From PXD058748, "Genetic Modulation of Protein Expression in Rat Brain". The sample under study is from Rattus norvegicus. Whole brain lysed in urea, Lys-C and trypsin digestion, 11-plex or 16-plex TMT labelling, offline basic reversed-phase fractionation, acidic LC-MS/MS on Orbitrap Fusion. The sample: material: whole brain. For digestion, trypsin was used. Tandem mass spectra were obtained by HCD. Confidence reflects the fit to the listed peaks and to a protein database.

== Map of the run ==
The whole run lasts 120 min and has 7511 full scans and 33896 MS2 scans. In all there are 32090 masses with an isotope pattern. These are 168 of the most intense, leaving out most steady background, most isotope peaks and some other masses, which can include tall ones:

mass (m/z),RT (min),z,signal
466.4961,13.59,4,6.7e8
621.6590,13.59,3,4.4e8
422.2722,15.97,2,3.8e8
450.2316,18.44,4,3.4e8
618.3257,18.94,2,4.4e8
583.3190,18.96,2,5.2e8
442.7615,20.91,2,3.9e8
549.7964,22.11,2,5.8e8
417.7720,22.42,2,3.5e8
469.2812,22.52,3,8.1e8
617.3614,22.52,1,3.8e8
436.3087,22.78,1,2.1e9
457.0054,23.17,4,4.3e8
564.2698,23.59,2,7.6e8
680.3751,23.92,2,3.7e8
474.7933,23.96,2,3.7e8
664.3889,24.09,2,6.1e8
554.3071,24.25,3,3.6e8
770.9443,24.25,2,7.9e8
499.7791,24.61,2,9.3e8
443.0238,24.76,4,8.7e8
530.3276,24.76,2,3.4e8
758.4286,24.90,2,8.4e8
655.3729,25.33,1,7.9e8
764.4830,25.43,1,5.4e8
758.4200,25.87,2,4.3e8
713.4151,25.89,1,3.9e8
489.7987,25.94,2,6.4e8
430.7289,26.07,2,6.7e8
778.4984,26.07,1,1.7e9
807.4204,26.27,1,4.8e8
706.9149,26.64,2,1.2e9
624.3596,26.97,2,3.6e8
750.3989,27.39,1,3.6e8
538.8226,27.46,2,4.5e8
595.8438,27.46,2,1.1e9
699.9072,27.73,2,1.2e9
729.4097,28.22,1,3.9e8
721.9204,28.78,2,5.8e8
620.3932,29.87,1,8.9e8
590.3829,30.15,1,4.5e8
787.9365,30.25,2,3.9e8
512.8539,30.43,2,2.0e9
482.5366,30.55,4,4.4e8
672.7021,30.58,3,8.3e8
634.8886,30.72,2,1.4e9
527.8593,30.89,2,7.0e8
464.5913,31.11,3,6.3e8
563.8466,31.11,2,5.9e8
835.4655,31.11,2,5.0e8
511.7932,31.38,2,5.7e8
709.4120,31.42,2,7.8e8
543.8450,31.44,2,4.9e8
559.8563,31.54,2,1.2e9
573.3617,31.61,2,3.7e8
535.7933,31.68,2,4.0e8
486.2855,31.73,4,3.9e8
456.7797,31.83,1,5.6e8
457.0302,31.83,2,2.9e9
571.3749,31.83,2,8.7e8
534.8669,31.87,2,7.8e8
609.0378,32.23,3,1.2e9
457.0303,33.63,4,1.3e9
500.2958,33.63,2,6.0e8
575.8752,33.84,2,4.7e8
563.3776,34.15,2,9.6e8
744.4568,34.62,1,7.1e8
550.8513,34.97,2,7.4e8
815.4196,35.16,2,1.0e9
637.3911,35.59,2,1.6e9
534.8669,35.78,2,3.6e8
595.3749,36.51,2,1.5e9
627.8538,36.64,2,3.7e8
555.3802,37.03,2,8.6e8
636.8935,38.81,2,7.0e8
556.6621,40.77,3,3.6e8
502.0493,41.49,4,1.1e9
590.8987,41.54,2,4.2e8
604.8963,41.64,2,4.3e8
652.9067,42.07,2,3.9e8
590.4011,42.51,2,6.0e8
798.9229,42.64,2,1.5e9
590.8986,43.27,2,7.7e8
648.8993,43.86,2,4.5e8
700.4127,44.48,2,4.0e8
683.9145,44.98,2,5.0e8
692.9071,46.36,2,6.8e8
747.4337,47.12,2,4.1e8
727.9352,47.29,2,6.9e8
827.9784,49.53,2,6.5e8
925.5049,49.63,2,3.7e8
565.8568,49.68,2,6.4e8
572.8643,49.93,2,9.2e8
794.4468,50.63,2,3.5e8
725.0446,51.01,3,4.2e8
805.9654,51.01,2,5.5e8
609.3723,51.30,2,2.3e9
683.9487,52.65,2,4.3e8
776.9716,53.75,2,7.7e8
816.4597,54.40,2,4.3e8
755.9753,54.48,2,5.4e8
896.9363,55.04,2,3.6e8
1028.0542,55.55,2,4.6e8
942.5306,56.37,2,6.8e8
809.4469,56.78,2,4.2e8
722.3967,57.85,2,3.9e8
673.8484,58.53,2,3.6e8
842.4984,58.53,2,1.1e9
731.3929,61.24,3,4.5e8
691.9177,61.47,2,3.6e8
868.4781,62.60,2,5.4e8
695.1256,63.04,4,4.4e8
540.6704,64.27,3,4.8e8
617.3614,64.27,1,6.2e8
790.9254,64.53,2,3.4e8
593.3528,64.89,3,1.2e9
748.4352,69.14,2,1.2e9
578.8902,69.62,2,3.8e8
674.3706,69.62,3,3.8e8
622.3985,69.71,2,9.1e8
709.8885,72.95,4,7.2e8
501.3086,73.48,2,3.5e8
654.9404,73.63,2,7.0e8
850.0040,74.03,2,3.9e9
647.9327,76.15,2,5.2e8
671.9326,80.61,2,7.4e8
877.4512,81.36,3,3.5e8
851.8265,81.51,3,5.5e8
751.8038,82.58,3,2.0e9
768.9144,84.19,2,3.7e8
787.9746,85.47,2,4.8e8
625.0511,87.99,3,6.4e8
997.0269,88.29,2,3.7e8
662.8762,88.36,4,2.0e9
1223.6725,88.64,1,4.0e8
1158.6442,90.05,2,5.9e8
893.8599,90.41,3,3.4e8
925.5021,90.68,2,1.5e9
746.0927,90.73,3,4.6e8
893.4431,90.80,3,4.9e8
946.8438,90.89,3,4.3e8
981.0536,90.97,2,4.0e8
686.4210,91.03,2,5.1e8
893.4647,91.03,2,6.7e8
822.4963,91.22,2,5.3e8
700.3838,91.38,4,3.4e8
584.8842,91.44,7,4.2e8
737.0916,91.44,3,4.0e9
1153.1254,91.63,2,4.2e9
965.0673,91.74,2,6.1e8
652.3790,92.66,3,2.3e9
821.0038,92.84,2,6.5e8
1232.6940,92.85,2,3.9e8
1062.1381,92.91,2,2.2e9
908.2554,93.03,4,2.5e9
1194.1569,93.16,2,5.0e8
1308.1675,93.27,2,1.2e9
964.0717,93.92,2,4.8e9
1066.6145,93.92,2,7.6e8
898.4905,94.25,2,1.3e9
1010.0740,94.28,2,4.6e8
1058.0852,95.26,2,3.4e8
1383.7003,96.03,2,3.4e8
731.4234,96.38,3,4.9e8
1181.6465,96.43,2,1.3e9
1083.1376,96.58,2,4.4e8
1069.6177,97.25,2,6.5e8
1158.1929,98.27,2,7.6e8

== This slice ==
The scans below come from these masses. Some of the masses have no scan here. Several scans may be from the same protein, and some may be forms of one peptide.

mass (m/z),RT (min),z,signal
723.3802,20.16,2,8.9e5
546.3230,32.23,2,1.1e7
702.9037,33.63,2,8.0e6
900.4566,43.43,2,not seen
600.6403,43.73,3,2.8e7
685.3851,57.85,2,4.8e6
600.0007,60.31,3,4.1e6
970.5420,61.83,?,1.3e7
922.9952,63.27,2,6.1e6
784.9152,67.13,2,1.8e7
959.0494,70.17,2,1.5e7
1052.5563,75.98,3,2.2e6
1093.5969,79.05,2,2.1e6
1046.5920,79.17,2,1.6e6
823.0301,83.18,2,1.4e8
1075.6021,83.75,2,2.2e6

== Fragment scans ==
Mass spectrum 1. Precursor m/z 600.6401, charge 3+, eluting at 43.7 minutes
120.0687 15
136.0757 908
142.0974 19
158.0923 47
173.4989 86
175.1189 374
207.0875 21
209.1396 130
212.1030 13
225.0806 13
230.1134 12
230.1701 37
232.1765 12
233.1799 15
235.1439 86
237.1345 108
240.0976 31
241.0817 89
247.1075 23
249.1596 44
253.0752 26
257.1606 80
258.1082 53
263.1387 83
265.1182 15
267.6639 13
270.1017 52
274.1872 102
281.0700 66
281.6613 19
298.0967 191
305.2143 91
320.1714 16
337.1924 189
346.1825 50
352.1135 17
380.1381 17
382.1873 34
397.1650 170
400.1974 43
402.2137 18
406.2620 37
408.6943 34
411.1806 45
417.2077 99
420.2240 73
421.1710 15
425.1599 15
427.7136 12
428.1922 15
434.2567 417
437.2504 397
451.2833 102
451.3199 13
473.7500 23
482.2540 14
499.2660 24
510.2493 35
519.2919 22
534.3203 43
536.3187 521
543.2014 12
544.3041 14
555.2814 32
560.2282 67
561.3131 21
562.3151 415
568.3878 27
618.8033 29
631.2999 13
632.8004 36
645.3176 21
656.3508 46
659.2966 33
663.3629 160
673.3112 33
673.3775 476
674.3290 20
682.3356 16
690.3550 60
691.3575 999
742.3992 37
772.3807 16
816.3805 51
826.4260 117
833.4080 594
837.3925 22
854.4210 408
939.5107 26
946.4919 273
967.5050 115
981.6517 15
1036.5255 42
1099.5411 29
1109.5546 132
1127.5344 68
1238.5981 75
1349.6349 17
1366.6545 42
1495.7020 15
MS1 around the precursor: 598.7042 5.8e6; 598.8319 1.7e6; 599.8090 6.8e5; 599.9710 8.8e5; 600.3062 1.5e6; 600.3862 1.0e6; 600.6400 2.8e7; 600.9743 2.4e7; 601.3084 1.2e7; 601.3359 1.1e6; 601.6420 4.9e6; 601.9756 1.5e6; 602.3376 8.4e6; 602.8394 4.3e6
Proposed peptides:
  [TMTpro]-EQEYLC[Carbamidomethyl]HVYVR (99%)
Source protein: Synaptobrevin homolog YKT6 (Ykt6, Q5EGY4)
Ions assigned: y1 at 175.1189; y2 at 274.1872; y3 at 437.2504; y4 at 536.3187; y5 at 673.3775; y5 2+ at 337.1924; y6 at 833.4080; y6 2+ at 417.2077; y7 at 946.4919; y7 2+ at 473.7500; y8 at 1109.5546; y8 2+ at 555.2814; y9 at 1238.5981; y10 at 1366.6545; b1 at 434.2567; b2 at 562.3151; b3 at 691.3575; b4 at 854.4210; b5 at 967.5050; b6 at 1127.5344; b7 2+ at 632.8004; b8 2+ at 682.3356; y1-NH3 at 158.0923; y2-NH3 at 257.1606; y3-NH3 at 420.2240; y4-NH3 at 519.2919; y5-NH3 at 656.3508; y6-NH3 at 816.3805; y6-NH3 2+ at 408.6943; y10-NH3 at 1349.6349; b2-H2O at 544.3041; b3-NH3 at 674.3290; b4-NH3 at 837.3925; a1 at 406.2620; a2 at 534.3203; a3 at 663.3629; a4 at 826.4260; a5 at 939.5107; a6 at 1099.5411; HV-CO internal at 209.1396; QE-CO internal at 230.1134; VY-CO internal at 235.1439; HV internal at 237.1345; QE-H2O internal at 240.0976; QE internal at 258.1082; VY internal at 263.1387; C[Carbamidomethyl]H-CO internal at 270.1017; C[Carbamidomethyl]H internal at 298.0967; C[Carbamidomethyl]HV internal at 397.1650; HVY internal at 400.1974; LC[Carbamidomethyl]H internal at 411.1806; QEY internal at 421.1710; HVYV internal at 499.2660; LC[Carbamidomethyl]HV internal at 510.2493; C[Carbamidomethyl]HVY internal at 560.2282; immonium Y at 136.0757; tag ion at 305.2143

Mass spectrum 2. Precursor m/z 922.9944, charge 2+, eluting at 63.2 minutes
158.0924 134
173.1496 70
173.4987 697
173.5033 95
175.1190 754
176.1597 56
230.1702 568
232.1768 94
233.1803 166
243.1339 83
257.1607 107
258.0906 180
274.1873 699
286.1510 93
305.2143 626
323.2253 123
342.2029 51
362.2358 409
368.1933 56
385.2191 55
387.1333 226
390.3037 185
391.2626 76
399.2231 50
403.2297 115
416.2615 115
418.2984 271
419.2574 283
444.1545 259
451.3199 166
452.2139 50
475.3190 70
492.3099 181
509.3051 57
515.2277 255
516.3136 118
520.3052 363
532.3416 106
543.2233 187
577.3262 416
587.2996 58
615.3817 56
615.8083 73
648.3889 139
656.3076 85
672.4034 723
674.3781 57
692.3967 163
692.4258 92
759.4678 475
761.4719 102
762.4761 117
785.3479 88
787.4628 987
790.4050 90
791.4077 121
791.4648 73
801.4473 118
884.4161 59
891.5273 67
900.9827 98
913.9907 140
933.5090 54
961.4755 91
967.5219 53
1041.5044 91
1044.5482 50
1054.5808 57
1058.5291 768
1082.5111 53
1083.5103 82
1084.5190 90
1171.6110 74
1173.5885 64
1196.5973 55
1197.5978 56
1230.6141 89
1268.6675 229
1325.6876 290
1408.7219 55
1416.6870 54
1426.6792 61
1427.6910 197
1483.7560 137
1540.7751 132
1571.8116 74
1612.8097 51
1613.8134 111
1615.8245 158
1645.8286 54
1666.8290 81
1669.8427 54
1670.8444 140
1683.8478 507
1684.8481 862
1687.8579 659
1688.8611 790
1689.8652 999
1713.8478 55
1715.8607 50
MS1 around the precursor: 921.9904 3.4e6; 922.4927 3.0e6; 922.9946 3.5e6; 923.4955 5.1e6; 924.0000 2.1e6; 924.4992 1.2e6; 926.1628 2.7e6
Proposed peptides:
  [TMTpro]-GGTGPLPC[Carbamidomethyl]EGVLEVR (99%)
Source protein: RalA-binding protein 1 (Ralbp1, Q62796)
Ions assigned: y1 at 175.1190; y2 at 274.1873; y3 at 403.2297; y4 at 516.3136; y5 at 615.3817; y6 at 672.4034; y7 at 801.4473; y8 at 961.4755; y9 at 1058.5291; y10 at 1171.6110; y11 at 1268.6675; y12 at 1325.6876; y14 at 1483.7560; b1 at 362.2358; b2 at 419.2574; b3 at 520.3052; b4 at 577.3262; b5 at 674.3781; b6 at 787.4628; b8 at 1044.5482; b9 at 1173.5885; b10 at 1230.6141; b13 at 1571.8116; y1-NH3 at 158.0924; y2-NH3 at 257.1607; y3-H2O at 385.2191; y9-NH3 at 1041.5044; y13-H2O at 1408.7219; a2 at 391.2626; a3 at 492.3099; a6 at 759.4678; prec-H2O 2+ at 913.9907; VLE internal at 342.2029; PC[Carbamidomethyl]E internal at 387.1333; EGVL internal at 399.2231; PC[Carbamidomethyl]EG internal at 444.1545; PC[Carbamidomethyl]EGV internal at 543.2233; PC[Carbamidomethyl]EGVL internal at 656.3076; tag ion at 305.2143
Another precursor seems to contribute: [TMTpro]-ITEIYEGTSEIQR (2+, m/z 921.99): y3 at 416.2615; b3 at 648.3889; b4 at 761.4719; y7 at 790.4050; y9 at 1082.5111

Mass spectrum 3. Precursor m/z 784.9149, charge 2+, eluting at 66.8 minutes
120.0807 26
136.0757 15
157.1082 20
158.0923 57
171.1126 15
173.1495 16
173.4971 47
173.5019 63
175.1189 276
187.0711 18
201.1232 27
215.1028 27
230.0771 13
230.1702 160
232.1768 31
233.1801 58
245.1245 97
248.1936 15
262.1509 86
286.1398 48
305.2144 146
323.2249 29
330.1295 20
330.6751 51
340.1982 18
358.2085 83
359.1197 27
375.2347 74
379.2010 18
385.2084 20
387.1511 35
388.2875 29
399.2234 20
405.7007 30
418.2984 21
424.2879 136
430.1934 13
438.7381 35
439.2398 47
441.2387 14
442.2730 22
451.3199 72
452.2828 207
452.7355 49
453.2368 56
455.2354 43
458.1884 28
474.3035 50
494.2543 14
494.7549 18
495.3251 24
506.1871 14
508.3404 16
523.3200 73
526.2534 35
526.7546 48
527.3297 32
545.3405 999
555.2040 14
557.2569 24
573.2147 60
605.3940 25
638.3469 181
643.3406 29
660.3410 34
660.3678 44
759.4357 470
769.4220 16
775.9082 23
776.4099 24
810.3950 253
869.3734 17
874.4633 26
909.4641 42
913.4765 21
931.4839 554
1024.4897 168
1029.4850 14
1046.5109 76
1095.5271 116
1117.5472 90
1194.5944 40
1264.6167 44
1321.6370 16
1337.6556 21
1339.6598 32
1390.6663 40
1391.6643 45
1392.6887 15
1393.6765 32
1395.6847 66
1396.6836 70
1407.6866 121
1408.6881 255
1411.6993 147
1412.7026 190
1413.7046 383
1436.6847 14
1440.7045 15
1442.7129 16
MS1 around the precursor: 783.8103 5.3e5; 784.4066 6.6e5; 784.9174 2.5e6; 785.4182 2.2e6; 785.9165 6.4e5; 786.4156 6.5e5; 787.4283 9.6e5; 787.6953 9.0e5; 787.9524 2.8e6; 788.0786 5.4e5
Proposed peptides:
  [TMTpro]-FADGDVDAVLSR (99%)
Source protein: Cytosolic 10-formyltetrahydrofolate dehydrogenase (Aldh1l1, P28037)
Ions assigned: y1 at 175.1189; y2 at 262.1509; y3 at 375.2347; y4 at 474.3035; y5 at 545.3405; y6 at 660.3678; y7 at 759.4357; y8 at 874.4633; y9 at 931.4839; y10 at 1046.5109; y11 at 1117.5472; b1 at 452.2828; b2 at 523.3200; b3 at 638.3469; b5 at 810.3950; b6 at 909.4641; b7 at 1024.4897; b8 at 1095.5271; b9 at 1194.5944; y1-H2O at 157.1082; y1-NH3 at 158.0923; y2-NH3 at 245.1245; y3-NH3 at 358.2085; y5-H2O at 527.3297; y6-NH3 at 643.3406; y9-H2O at 913.4765; y10-NH3 at 1029.4850; a1 at 424.2879; a2 at 495.3251; prec-H2O 2+ at 775.9082; AV internal at 171.1126; AD internal at 187.0711; LS internal at 201.1232; DV internal at 215.1028; VDA internal at 286.1398; DVD internal at 330.1295; ADGD internal at 359.1197; VDAV internal at 385.2084; DGDV internal at 387.1511; DAVL internal at 399.2234; immonium F at 120.0807; tag ion at 305.2144; prec-H2O 2+ iso1 at 776.4099

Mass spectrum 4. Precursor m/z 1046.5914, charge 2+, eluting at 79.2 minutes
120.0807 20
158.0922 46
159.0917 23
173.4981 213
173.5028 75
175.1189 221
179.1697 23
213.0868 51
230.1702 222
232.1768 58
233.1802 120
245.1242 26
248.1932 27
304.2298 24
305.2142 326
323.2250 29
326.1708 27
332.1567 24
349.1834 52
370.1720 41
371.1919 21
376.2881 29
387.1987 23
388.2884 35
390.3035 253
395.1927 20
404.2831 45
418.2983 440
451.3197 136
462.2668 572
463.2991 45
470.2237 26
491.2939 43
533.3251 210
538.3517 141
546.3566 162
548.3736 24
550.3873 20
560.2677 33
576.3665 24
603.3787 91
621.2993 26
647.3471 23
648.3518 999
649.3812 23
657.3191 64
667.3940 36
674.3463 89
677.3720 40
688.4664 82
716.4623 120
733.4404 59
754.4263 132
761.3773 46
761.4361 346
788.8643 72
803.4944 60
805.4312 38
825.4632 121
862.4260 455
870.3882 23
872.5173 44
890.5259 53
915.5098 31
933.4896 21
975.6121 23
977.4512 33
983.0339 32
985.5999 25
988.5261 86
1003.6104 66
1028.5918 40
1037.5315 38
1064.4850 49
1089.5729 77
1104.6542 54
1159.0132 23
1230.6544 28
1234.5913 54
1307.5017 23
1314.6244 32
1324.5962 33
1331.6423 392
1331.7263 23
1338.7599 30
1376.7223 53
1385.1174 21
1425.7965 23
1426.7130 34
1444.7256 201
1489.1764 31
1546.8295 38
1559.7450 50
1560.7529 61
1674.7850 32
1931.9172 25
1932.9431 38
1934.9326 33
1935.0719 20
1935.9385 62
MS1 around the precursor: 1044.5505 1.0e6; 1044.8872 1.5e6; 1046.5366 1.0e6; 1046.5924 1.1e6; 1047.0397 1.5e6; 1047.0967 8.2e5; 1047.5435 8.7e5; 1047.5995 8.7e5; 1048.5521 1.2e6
Proposed peptides:
  [TMTpro]-LQGLSSLTYASESK[TMTpro] (99%)
Source protein: Tetratricopeptide repeat protein 39C (Ttc39c, Q0VGK2)
Ions assigned: y1 at 451.3197; y2 at 538.3517; y3 at 667.3940; y4 at 754.4263; y5 at 825.4632; y6 at 988.5261; y7 at 1089.5729; y10 at 1376.7223; y12 at 1546.8295; b1 at 418.2983; b2 at 546.3566; b3 at 603.3787; b4 at 716.4623; b5 at 803.4944; b6 at 890.5259; b7 at 1003.6104; b8 at 1104.6542; b10 at 1338.7599; b11 at 1425.7965; y3-H2O at 649.3812; b6-H2O at 872.5173; b7-H2O at 985.5999; a1 at 390.3035; a4 at 688.4664; a7 at 975.6121; tag ion at 305.2142
Another precursor seems to contribute: [TMTpro]-IDDIPGLSDTSPDLSSR (2+, m/z 1046.54): y1 at 175.1189; y3 at 349.1834; y4 at 462.2668; b2 at 533.3251; b3 at 648.3518; y6 at 674.3463; y7 at 761.3773; b4 at 761.4361; y8 at 862.4260; b6 at 915.5098; y9 at 977.4512; b7 at 1028.5918; y10 at 1064.4850; b9 at 1230.6544; y12 at 1234.5913; y13 at 1331.6423; y14 at 1444.7256; y15 at 1559.7450; y16 at 1674.7850

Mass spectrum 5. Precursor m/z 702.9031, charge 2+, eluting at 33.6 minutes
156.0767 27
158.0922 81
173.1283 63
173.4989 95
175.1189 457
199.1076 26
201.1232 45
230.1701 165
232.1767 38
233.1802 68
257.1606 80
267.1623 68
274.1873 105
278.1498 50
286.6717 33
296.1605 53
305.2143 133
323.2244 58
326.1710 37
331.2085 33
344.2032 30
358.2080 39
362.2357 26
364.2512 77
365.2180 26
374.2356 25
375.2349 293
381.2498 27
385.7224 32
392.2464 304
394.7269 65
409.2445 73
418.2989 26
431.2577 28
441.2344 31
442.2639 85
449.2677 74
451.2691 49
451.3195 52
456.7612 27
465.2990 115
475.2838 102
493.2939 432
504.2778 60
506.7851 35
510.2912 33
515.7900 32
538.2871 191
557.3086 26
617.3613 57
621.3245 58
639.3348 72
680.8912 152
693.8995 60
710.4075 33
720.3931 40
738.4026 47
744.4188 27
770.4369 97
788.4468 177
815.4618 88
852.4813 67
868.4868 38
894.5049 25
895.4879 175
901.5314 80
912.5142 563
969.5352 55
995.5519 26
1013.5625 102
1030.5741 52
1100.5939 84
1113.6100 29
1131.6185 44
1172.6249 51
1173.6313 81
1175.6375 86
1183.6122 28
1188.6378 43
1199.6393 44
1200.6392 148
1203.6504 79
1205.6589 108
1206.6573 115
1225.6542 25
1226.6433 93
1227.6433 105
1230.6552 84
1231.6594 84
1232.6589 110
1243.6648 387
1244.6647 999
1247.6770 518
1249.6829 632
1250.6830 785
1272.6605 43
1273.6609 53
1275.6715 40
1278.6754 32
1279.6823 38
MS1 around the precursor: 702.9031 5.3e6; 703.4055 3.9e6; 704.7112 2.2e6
Proposed peptides:
  [TMTpro]-STPPTLETVR (99%)
Source protein: Ring finger protein 214 (Rnf214, D4A3V4)
Ions assigned: y1 at 175.1189; y2 at 274.1873; y3 at 375.2349; y4 at 504.2778; y5 at 617.3613; y7 at 815.4618; y8 at 912.5142; y8 2+ at 456.7612; y9 at 1013.5625; b1 at 392.2464; b2 at 493.2939; b5 at 788.4468; b6 at 901.5314; b7 at 1030.5741; b8 at 1131.6185; y1-NH3 at 158.0922; y2-NH3 at 257.1606; y3-NH3 at 358.2080; y8-H2O at 894.5049; y8-NH3 at 895.4879; y9-H2O at 995.5519; b2-H2O at 475.2838; b5-H2O at 770.4369; b8-H2O at 1113.6100; a1 at 364.2512; a2 at 465.2990; prec-H2O 2+ at 693.8995; TPP-H2O internal at 278.1498; TPP internal at 296.1605; PPTL internal at 409.2445; PTLE internal at 441.2344; PPTLE internal at 538.2871; PPTLET internal at 639.3348; tag ion at 305.2143

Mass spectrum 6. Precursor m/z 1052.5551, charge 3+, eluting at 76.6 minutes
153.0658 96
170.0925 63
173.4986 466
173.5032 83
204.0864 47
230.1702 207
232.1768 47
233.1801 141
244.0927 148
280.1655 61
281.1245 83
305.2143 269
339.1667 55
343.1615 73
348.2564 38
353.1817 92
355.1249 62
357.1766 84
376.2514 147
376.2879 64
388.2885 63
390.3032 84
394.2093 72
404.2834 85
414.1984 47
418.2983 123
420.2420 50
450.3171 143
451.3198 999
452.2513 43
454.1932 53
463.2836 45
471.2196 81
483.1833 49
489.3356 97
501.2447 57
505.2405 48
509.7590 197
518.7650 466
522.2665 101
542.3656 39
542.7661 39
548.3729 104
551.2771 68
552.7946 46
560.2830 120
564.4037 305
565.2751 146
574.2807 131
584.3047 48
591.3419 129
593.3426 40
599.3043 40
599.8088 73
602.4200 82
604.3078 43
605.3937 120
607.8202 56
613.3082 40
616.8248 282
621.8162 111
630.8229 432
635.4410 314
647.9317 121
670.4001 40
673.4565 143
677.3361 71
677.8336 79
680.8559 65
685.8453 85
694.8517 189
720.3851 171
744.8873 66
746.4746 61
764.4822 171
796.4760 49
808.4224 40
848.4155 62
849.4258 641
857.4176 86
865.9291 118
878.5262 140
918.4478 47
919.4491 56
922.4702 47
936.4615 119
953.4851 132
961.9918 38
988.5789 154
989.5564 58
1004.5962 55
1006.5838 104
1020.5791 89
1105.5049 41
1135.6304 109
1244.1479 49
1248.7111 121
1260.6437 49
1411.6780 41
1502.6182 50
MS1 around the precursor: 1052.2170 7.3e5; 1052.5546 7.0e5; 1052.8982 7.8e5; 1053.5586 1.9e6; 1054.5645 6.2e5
Proposed peptides:
  [TMTpro]-ASQEESM[Oxidation]QIQVQDILEQNEALK[TMTpro] (99%)
Source protein: Kinectin 1 (Ktn1, A0A8I6A4W2)
Ions assigned: y1 at 451.3198; y2 at 564.4037; y3 at 635.4410; y4 at 764.4822; y5 at 878.5262; y6 at 1006.5838; y7 at 1135.6304; y8 at 1248.7111; b1 at 376.2514; b2 at 463.2836; b3 at 591.3419; b4 at 720.3851; b5 at 849.4258; b6 at 936.4615; y4-H2O at 746.4746; y6-H2O at 988.5789; y6-NH3 at 989.5564; b6-H2O at 918.4478; b9-CH4SO at 1260.6437; a1 at 348.2564; VQD internal at 343.1615; QDI internal at 357.1766; QVQD internal at 471.2196; tag ion at 305.2143

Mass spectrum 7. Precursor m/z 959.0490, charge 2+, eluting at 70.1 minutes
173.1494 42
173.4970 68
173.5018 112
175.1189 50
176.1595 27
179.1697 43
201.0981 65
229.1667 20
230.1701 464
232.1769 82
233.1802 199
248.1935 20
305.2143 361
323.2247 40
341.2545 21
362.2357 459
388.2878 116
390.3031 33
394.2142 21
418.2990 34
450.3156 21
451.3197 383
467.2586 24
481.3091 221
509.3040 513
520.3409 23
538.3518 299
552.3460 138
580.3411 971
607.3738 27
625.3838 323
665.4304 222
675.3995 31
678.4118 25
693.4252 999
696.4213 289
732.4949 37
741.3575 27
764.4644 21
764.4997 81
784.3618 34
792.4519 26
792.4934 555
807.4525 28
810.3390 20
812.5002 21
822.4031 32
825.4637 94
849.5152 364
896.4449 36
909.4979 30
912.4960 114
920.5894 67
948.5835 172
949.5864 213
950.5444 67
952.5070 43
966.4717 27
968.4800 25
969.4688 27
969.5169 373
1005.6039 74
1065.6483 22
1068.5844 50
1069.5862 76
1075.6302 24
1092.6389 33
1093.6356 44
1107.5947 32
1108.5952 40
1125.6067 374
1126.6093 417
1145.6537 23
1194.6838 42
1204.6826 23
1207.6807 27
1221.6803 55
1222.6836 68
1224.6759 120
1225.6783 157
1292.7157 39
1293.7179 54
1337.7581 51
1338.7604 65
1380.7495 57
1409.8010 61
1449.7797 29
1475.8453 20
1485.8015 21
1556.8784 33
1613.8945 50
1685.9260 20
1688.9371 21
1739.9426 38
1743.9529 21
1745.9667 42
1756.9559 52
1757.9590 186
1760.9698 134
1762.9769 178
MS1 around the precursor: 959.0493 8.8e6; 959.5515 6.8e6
Proposed peptides:
  [TMTpro]-GFALVGVGSEASSK[TMTpro] (99%)
Source protein: Cleavage and polyadenylation specificity factor subunit 6 (Cpsf6, A6IGS9)
Ions assigned: y1 at 451.3197; y2 at 538.3518; y3 at 625.3838; y4 at 696.4213; y5 at 825.4637; y6 at 912.4960; y7 at 969.5169; y8 at 1068.5844; y9 at 1125.6067; y10 at 1224.6759; y11 at 1337.7581; b1 at 362.2357; b2 at 509.3040; b3 at 580.3411; b4 at 693.4252; b5 at 792.4934; b6 at 849.5152; b7 at 948.5835; b8 at 1005.6039; b9 at 1092.6389; b10 at 1221.6803; b11 at 1292.7157; y2-H2O at 520.3409; y3-H2O at 607.3738; y4-H2O at 678.4118; y5-H2O at 807.4525; y9-H2O at 1107.5947; a2 at 481.3091; a3 at 552.3460; a4 at 665.4304; a5 at 764.4997; a7 at 920.5894; prec-NH3 2+ at 950.5444; tag ion at 305.2143; b9 iso1 at 1093.6356; y9-H2O iso1 at 1108.5952; y9 iso1 at 1126.6093; b10 iso1 at 1222.6836; y10 iso1 at 1225.6783; b11 iso1 at 1293.7179; y11 iso1 at 1338.7604

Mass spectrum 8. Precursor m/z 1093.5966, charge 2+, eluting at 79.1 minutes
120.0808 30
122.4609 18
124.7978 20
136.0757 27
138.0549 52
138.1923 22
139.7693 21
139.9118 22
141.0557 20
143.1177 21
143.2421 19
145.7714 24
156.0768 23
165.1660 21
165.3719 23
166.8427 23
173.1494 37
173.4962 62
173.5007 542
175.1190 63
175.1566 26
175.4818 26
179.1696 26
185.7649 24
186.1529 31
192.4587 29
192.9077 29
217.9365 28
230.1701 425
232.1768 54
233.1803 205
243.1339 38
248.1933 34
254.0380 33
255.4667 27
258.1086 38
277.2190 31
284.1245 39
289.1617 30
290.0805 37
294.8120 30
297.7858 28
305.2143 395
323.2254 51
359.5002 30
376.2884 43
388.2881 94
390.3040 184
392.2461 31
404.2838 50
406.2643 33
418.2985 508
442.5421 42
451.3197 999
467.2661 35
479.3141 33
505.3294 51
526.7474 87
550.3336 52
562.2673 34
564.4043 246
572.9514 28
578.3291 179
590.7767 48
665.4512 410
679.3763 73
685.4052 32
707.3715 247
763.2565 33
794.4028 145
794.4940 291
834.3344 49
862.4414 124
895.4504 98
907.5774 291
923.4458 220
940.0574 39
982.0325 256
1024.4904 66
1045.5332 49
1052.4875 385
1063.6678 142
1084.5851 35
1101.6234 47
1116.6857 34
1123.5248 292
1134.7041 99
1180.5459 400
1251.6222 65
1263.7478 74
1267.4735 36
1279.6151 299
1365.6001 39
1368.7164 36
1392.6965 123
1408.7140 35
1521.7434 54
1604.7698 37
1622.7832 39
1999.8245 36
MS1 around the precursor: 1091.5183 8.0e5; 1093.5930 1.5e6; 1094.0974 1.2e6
Proposed peptides:
  [TMTpro]-LC[Carbamidomethyl]ESEEAGVIETIK[TMTpro] (99%)
Source protein: Tetratricopeptide repeat protein 39C (Ttc39c, Q0VGK2)
Ions assigned: y1 at 451.3197; y2 at 564.4043; y3 at 665.4512; y4 at 794.4940; y5 at 907.5774; y7 at 1063.6678; y8 at 1134.7041; y9 at 1263.7478; b1 at 418.2985; b2 at 578.3291; b3 at 707.3715; b4 at 794.4028; b5 at 923.4458; b6 at 1052.4875; b7 at 1123.5248; b8 at 1180.5459; b9 at 1279.6151; b10 at 1392.6965; b11 at 1521.7434; b12 at 1622.7832; y8-H2O at 1116.6857; b12-H2O at 1604.7698; a1 at 390.3040; a2 at 550.3336; a3 at 679.3763; a5 at 895.4504; a6 at 1024.4904; a9 at 1251.6222; prec-H2O 2+ at 1084.5851; IE internal at 243.1339; EAG internal at 258.1086; C[Carbamidomethyl]E internal at 290.0805; tag ion at 305.2143

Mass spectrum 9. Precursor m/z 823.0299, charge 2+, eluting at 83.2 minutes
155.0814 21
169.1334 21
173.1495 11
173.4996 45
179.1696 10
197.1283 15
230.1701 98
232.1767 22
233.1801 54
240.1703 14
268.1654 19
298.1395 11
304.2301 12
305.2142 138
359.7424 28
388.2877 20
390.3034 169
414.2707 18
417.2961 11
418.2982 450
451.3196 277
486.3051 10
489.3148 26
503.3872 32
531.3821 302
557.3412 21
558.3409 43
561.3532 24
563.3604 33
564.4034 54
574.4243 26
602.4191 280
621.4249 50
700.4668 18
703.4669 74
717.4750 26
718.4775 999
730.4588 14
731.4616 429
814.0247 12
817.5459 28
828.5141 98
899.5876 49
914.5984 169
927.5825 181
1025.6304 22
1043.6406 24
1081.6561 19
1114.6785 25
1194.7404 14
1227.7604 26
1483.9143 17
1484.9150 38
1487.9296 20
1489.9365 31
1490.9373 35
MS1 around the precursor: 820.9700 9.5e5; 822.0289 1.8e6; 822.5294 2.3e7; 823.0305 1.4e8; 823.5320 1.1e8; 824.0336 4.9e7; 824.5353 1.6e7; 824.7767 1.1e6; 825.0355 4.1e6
Proposed peptides:
  [TMTpro]-LLAEPVPGIK[TMTpro] (99%)
Source protein: Ubiquitin-conjugating enzyme E2 N (Ube2n, Q9EQX9)
Ions assigned: y1 at 451.3196; y2 at 564.4034; y3 at 621.4249; y4 at 718.4775; y5 at 817.5459; y6 at 914.5984; y7 at 1043.6406; y8 at 1114.6785; y9 at 1227.7604; b1 at 418.2982; b2 at 531.3821; b3 at 602.4191; b4 at 731.4616; b5 at 828.5141; b6 at 927.5825; b8 at 1081.6561; b9 at 1194.7404; y4-H2O at 700.4668; y7-H2O at 1025.6304; a1 at 390.3034; a2 at 503.3872; a3 at 574.4243; a4 at 703.4669; a6 at 899.5876; prec-H2O 2+ at 814.0247; PG internal at 155.0814; PV-CO internal at 169.1334; PV internal at 197.1283; PGI internal at 268.1654; AEP internal at 298.1395; tag ion at 305.2142

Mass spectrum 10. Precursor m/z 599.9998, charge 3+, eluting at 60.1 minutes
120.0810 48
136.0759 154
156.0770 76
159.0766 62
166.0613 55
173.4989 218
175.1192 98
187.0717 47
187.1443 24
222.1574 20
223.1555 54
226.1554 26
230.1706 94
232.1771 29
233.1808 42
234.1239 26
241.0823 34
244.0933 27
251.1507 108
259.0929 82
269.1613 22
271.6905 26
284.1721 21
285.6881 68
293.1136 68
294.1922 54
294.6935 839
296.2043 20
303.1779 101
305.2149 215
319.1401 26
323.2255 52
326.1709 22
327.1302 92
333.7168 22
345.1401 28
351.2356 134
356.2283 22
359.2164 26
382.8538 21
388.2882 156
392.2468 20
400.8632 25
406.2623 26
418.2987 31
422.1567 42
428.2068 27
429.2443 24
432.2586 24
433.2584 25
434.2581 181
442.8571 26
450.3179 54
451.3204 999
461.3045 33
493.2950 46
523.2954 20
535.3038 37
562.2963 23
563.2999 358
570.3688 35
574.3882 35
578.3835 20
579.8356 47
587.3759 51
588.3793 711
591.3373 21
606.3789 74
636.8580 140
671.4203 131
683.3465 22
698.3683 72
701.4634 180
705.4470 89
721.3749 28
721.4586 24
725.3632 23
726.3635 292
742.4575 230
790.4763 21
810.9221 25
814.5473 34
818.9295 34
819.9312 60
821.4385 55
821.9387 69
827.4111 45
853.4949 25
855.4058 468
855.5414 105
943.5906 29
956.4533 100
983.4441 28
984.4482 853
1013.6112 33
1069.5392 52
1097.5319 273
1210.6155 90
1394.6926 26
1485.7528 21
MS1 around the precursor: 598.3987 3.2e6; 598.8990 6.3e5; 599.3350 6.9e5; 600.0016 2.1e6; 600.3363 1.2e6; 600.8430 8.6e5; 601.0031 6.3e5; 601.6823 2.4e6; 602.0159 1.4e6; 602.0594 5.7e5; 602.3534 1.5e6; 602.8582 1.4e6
Proposed peptides:
  [TMTpro]-EEYEELLHK[TMTpro] (99%)
Source protein: Myosin phosphatase Rho interacting protein (Mprip, A0A0G2JUR5)
Ions assigned: y1 at 451.3204; y2 at 588.3793; y2 2+ at 294.6935; y3 at 701.4634; y3 2+ at 351.2356; y4 at 814.5473; y5 at 943.5906; b1 at 434.2581; b2 at 563.2999; b3 at 726.3635; b4 at 855.4058; b5 at 984.4482; b6 at 1097.5319; b7 at 1210.6155; y2-H2O at 570.3688; a1 at 406.2623; a2 at 535.3038; a3 at 698.3683; a4 at 827.4111; a5 at 956.4533; a6 at 1069.5392; LH-CO internal at 223.1555; EE-H2O internal at 241.0823; LH internal at 251.1507; EE internal at 259.0929; EY internal at 293.1136; EYE internal at 422.1567; immonium Y at 136.0759; tag ion at 305.2149

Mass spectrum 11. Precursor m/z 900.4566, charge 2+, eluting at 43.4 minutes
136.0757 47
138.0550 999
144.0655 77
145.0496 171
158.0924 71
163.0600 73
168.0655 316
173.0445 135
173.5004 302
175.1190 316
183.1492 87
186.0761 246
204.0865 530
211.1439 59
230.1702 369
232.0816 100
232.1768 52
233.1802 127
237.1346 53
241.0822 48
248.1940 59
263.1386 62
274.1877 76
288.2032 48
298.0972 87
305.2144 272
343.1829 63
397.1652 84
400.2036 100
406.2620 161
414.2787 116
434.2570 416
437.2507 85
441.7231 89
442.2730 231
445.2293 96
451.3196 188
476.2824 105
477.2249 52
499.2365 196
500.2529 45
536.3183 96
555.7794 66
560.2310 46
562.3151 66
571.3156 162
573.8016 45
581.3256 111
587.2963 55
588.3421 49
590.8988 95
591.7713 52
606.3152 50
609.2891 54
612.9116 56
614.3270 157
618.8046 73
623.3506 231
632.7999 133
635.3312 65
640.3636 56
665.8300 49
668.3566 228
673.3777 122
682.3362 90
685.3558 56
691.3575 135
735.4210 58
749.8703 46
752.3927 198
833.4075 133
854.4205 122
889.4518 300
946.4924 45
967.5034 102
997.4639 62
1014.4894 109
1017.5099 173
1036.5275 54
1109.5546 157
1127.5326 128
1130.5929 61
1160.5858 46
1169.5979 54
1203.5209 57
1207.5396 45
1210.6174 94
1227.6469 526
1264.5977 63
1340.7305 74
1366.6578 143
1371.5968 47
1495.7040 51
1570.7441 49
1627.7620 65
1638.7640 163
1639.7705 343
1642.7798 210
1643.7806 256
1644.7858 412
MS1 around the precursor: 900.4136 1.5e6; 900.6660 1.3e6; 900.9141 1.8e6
Same neutral mass as scan 1, at another charge and at about the same time. Shared peaks include scan 1's y2, y3, y4, y5, y6, y7, y8 and y10.
Proposed peptides:
  [TMTpro]-EQEYLC[Carbamidomethyl]HVYVR (99%)
Source protein: Synaptobrevin homolog YKT6 (Ykt6, Q5EGY4)
Ions assigned: y1 at 175.1190; y2 at 274.1877; y3 at 437.2507; y4 at 536.3183; y5 at 673.3777; y6 at 833.4075; y7 at 946.4924; y8 at 1109.5546; y10 at 1366.6578; b1 at 434.2570; b2 at 562.3151; b3 at 691.3575; b4 at 854.4205; b5 at 967.5034; b6 at 1127.5326; b7 at 1264.5977; b7 2+ at 632.7999; b8 2+ at 682.3362; y1-NH3 at 158.0924; a1 at 406.2620; immonium Y at 136.0757; tag ion at 305.2144

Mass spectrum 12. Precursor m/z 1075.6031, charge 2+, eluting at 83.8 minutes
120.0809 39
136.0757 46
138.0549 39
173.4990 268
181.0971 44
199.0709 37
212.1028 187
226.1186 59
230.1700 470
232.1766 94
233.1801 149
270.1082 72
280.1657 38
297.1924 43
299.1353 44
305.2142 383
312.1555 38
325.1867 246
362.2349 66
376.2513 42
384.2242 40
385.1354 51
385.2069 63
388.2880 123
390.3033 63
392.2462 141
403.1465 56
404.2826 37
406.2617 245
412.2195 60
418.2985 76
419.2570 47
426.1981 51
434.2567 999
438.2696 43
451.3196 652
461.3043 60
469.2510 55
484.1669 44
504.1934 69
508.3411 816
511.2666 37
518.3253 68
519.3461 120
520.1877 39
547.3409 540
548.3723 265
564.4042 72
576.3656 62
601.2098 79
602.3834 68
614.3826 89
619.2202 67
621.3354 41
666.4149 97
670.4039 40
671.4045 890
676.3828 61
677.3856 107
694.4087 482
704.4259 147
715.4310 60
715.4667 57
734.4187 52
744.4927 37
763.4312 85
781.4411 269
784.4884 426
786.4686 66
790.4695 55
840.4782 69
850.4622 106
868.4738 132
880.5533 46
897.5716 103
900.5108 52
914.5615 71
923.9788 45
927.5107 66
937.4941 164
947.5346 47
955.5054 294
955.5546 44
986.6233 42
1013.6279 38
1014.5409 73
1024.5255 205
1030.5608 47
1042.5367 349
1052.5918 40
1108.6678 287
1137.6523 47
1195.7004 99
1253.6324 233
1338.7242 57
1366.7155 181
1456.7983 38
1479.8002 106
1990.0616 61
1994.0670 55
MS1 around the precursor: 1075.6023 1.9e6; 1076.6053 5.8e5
Proposed peptides:
  [TMTpro]-ELFSSSSPNIIYGK[TMTpro] (99%)
Source protein: Mitochondrial import inner membrane translocase subunit Tim21 (Timm21, Q5U2X7)
Ions assigned: y1 at 451.3196; y2 at 508.3411; y3 at 671.4045; y4 at 784.4884; y5 at 897.5716; y7 at 1108.6678; y8 at 1195.7004; y11 at 1456.7983; b1 at 434.2567; b2 at 547.3409; b3 at 694.4087; b4 at 781.4411; b5 at 868.4738; b6 at 955.5054; b7 at 1042.5367; b9 at 1253.6324; b10 at 1366.7155; b11 at 1479.8002; y5-NH3 at 880.5533; y10-H2O 2+ at 676.3828; b4-H2O at 763.4312; b5-H2O at 850.4622; b6-H2O at 937.4941; b7-H2O at 1024.5255; a1 at 406.2617; a2 at 519.3461; a3 at 666.4149; a5 at 840.4782; a6 at 927.5107; a7 at 1014.5409; a10 at 1338.7242; PN internal at 212.1028; SPN internal at 299.1353; PNI internal at 325.1867; SPNI internal at 412.2195; PNII internal at 438.2696; immonium F at 120.0809; immonium Y at 136.0757; tag ion at 305.2142

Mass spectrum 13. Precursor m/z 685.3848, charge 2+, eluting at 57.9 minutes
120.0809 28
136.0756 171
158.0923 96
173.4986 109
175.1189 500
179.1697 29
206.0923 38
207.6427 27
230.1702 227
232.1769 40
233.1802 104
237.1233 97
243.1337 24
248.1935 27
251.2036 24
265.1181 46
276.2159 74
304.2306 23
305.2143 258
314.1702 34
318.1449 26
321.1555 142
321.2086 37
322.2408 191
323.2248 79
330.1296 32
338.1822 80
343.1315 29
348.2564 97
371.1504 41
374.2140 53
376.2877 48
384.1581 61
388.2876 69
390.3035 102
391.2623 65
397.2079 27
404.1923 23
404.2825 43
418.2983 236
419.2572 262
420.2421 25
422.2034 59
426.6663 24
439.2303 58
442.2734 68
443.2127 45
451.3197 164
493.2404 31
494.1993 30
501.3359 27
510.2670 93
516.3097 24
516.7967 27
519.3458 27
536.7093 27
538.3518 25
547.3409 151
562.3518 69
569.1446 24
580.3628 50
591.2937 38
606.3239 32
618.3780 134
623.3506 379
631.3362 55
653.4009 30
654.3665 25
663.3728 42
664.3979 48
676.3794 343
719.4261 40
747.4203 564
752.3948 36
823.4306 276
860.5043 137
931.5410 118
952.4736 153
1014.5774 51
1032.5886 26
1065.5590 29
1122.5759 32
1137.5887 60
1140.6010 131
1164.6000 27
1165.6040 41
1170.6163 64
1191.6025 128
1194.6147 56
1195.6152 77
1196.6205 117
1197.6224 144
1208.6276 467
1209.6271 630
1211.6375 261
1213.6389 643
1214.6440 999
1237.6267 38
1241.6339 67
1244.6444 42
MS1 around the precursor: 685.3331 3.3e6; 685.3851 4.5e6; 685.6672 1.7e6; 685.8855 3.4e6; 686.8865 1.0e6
Proposed peptides:
  [TMTpro]-LEAEIATYR (99%)
Source protein: Keratin, type I cytoskeletal 18 (Krt18, Q5BJY9) (or a close relative)
Ions assigned: y1 at 175.1189; y2 at 338.1822; y3 at 439.2303; y4 at 510.2670; y5 at 623.3506; y6 at 752.3948; y7 at 823.4306; y8 at 952.4736; b1 at 418.2983; b2 at 547.3409; b3 at 618.3780; b4 at 747.4203; b5 at 860.5043; b6 at 931.5410; b7 at 1032.5886; y1-NH3 at 158.0923; y2-NH3 at 321.1555; y3-NH3 at 422.2034; y4-NH3 at 493.2404; y5-NH3 at 606.3239; b7-H2O at 1014.5774; a1 at 390.3035; a2 at 519.3458; a4 at 719.4261; prec-H2O 2+ at 676.3794; AEI internal at 314.1702; EAE internal at 330.1296; EAEI internal at 443.2127; immonium Y at 136.0756; tag ion at 305.2143

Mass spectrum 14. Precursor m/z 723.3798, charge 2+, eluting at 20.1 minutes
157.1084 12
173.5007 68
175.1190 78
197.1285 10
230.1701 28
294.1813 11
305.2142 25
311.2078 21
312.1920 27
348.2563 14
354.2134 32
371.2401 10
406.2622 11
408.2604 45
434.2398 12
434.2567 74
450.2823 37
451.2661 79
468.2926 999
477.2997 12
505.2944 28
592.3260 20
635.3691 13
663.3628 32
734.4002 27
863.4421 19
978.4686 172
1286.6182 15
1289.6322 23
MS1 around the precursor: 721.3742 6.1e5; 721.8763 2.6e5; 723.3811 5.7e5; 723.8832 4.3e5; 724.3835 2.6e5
Proposed peptides:
  [TMTpro]-EASAAEDPPVR (99%)
Source protein: Basement membrane-specific heparan sulfate proteoglycan core protein (Lama1, D4A409)
Ions assigned: y1 at 175.1190; y3 at 371.2401; y4 at 468.2926; b1 at 434.2567; b2 at 505.2944; b3 at 592.3260; b4 at 663.3628; b5 at 734.4002; b6 at 863.4421; b7 at 978.4686; y1-H2O at 157.1084; y3-NH3 at 354.2134; y4-H2O at 450.2823; y4-NH3 at 451.2661; a1 at 406.2622; a2 at 477.2997; a4 at 635.3691; PV internal at 197.1285; PPV internal at 294.1813; tag ion at 305.2142

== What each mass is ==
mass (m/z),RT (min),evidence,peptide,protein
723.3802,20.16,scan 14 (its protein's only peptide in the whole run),[TMTpro]-EASAAEDPPVR,Lama1 (rests on one peptide)
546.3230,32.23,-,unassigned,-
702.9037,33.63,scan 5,[TMTpro]-STPPTLETVR,Rnf214
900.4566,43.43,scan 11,[TMTpro]-EQEYLC[Carbamidomethyl]HVYVR,Ykt6
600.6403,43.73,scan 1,[TMTpro]-EQEYLC[Carbamidomethyl]HVYVR,Ykt6
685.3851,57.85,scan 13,[TMTpro]-LEAEIATYR,Krt18 (or a close relative)
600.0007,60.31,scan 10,[TMTpro]-EEYEELLHK[TMTpro],Mprip
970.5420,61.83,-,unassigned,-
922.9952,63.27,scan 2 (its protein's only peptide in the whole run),[TMTpro]-GGTGPLPC[Carbamidomethyl]EGVLEVR,Ralbp1 (rests on one peptide)
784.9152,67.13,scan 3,[TMTpro]-FADGDVDAVLSR,Aldh1l1
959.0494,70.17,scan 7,[TMTpro]-GFALVGVGSEASSK[TMTpro],Cpsf6
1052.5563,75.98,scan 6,[TMTpro]-ASQEESM[Oxidation]QIQVQDILEQNEALK[TMTpro],Ktn1
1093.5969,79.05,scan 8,[TMTpro]-LC[Carbamidomethyl]ESEEAGVIETIK[TMTpro],Ttc39c
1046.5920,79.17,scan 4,[TMTpro]-LQGLSSLTYASESK[TMTpro],Ttc39c
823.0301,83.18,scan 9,[TMTpro]-LLAEPVPGIK[TMTpro],Ube2n
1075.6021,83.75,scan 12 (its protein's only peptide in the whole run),[TMTpro]-ELFSSSSPNIIYGK[TMTpro],Timm21 (rests on one peptide)

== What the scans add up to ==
- Scans 4 and 8: 2 peptides of Tetratricopeptide repeat protein 39C (Ttc39c, Q0VGK2). These scans cover residues 35-48 and 190-203 of its 522 residues.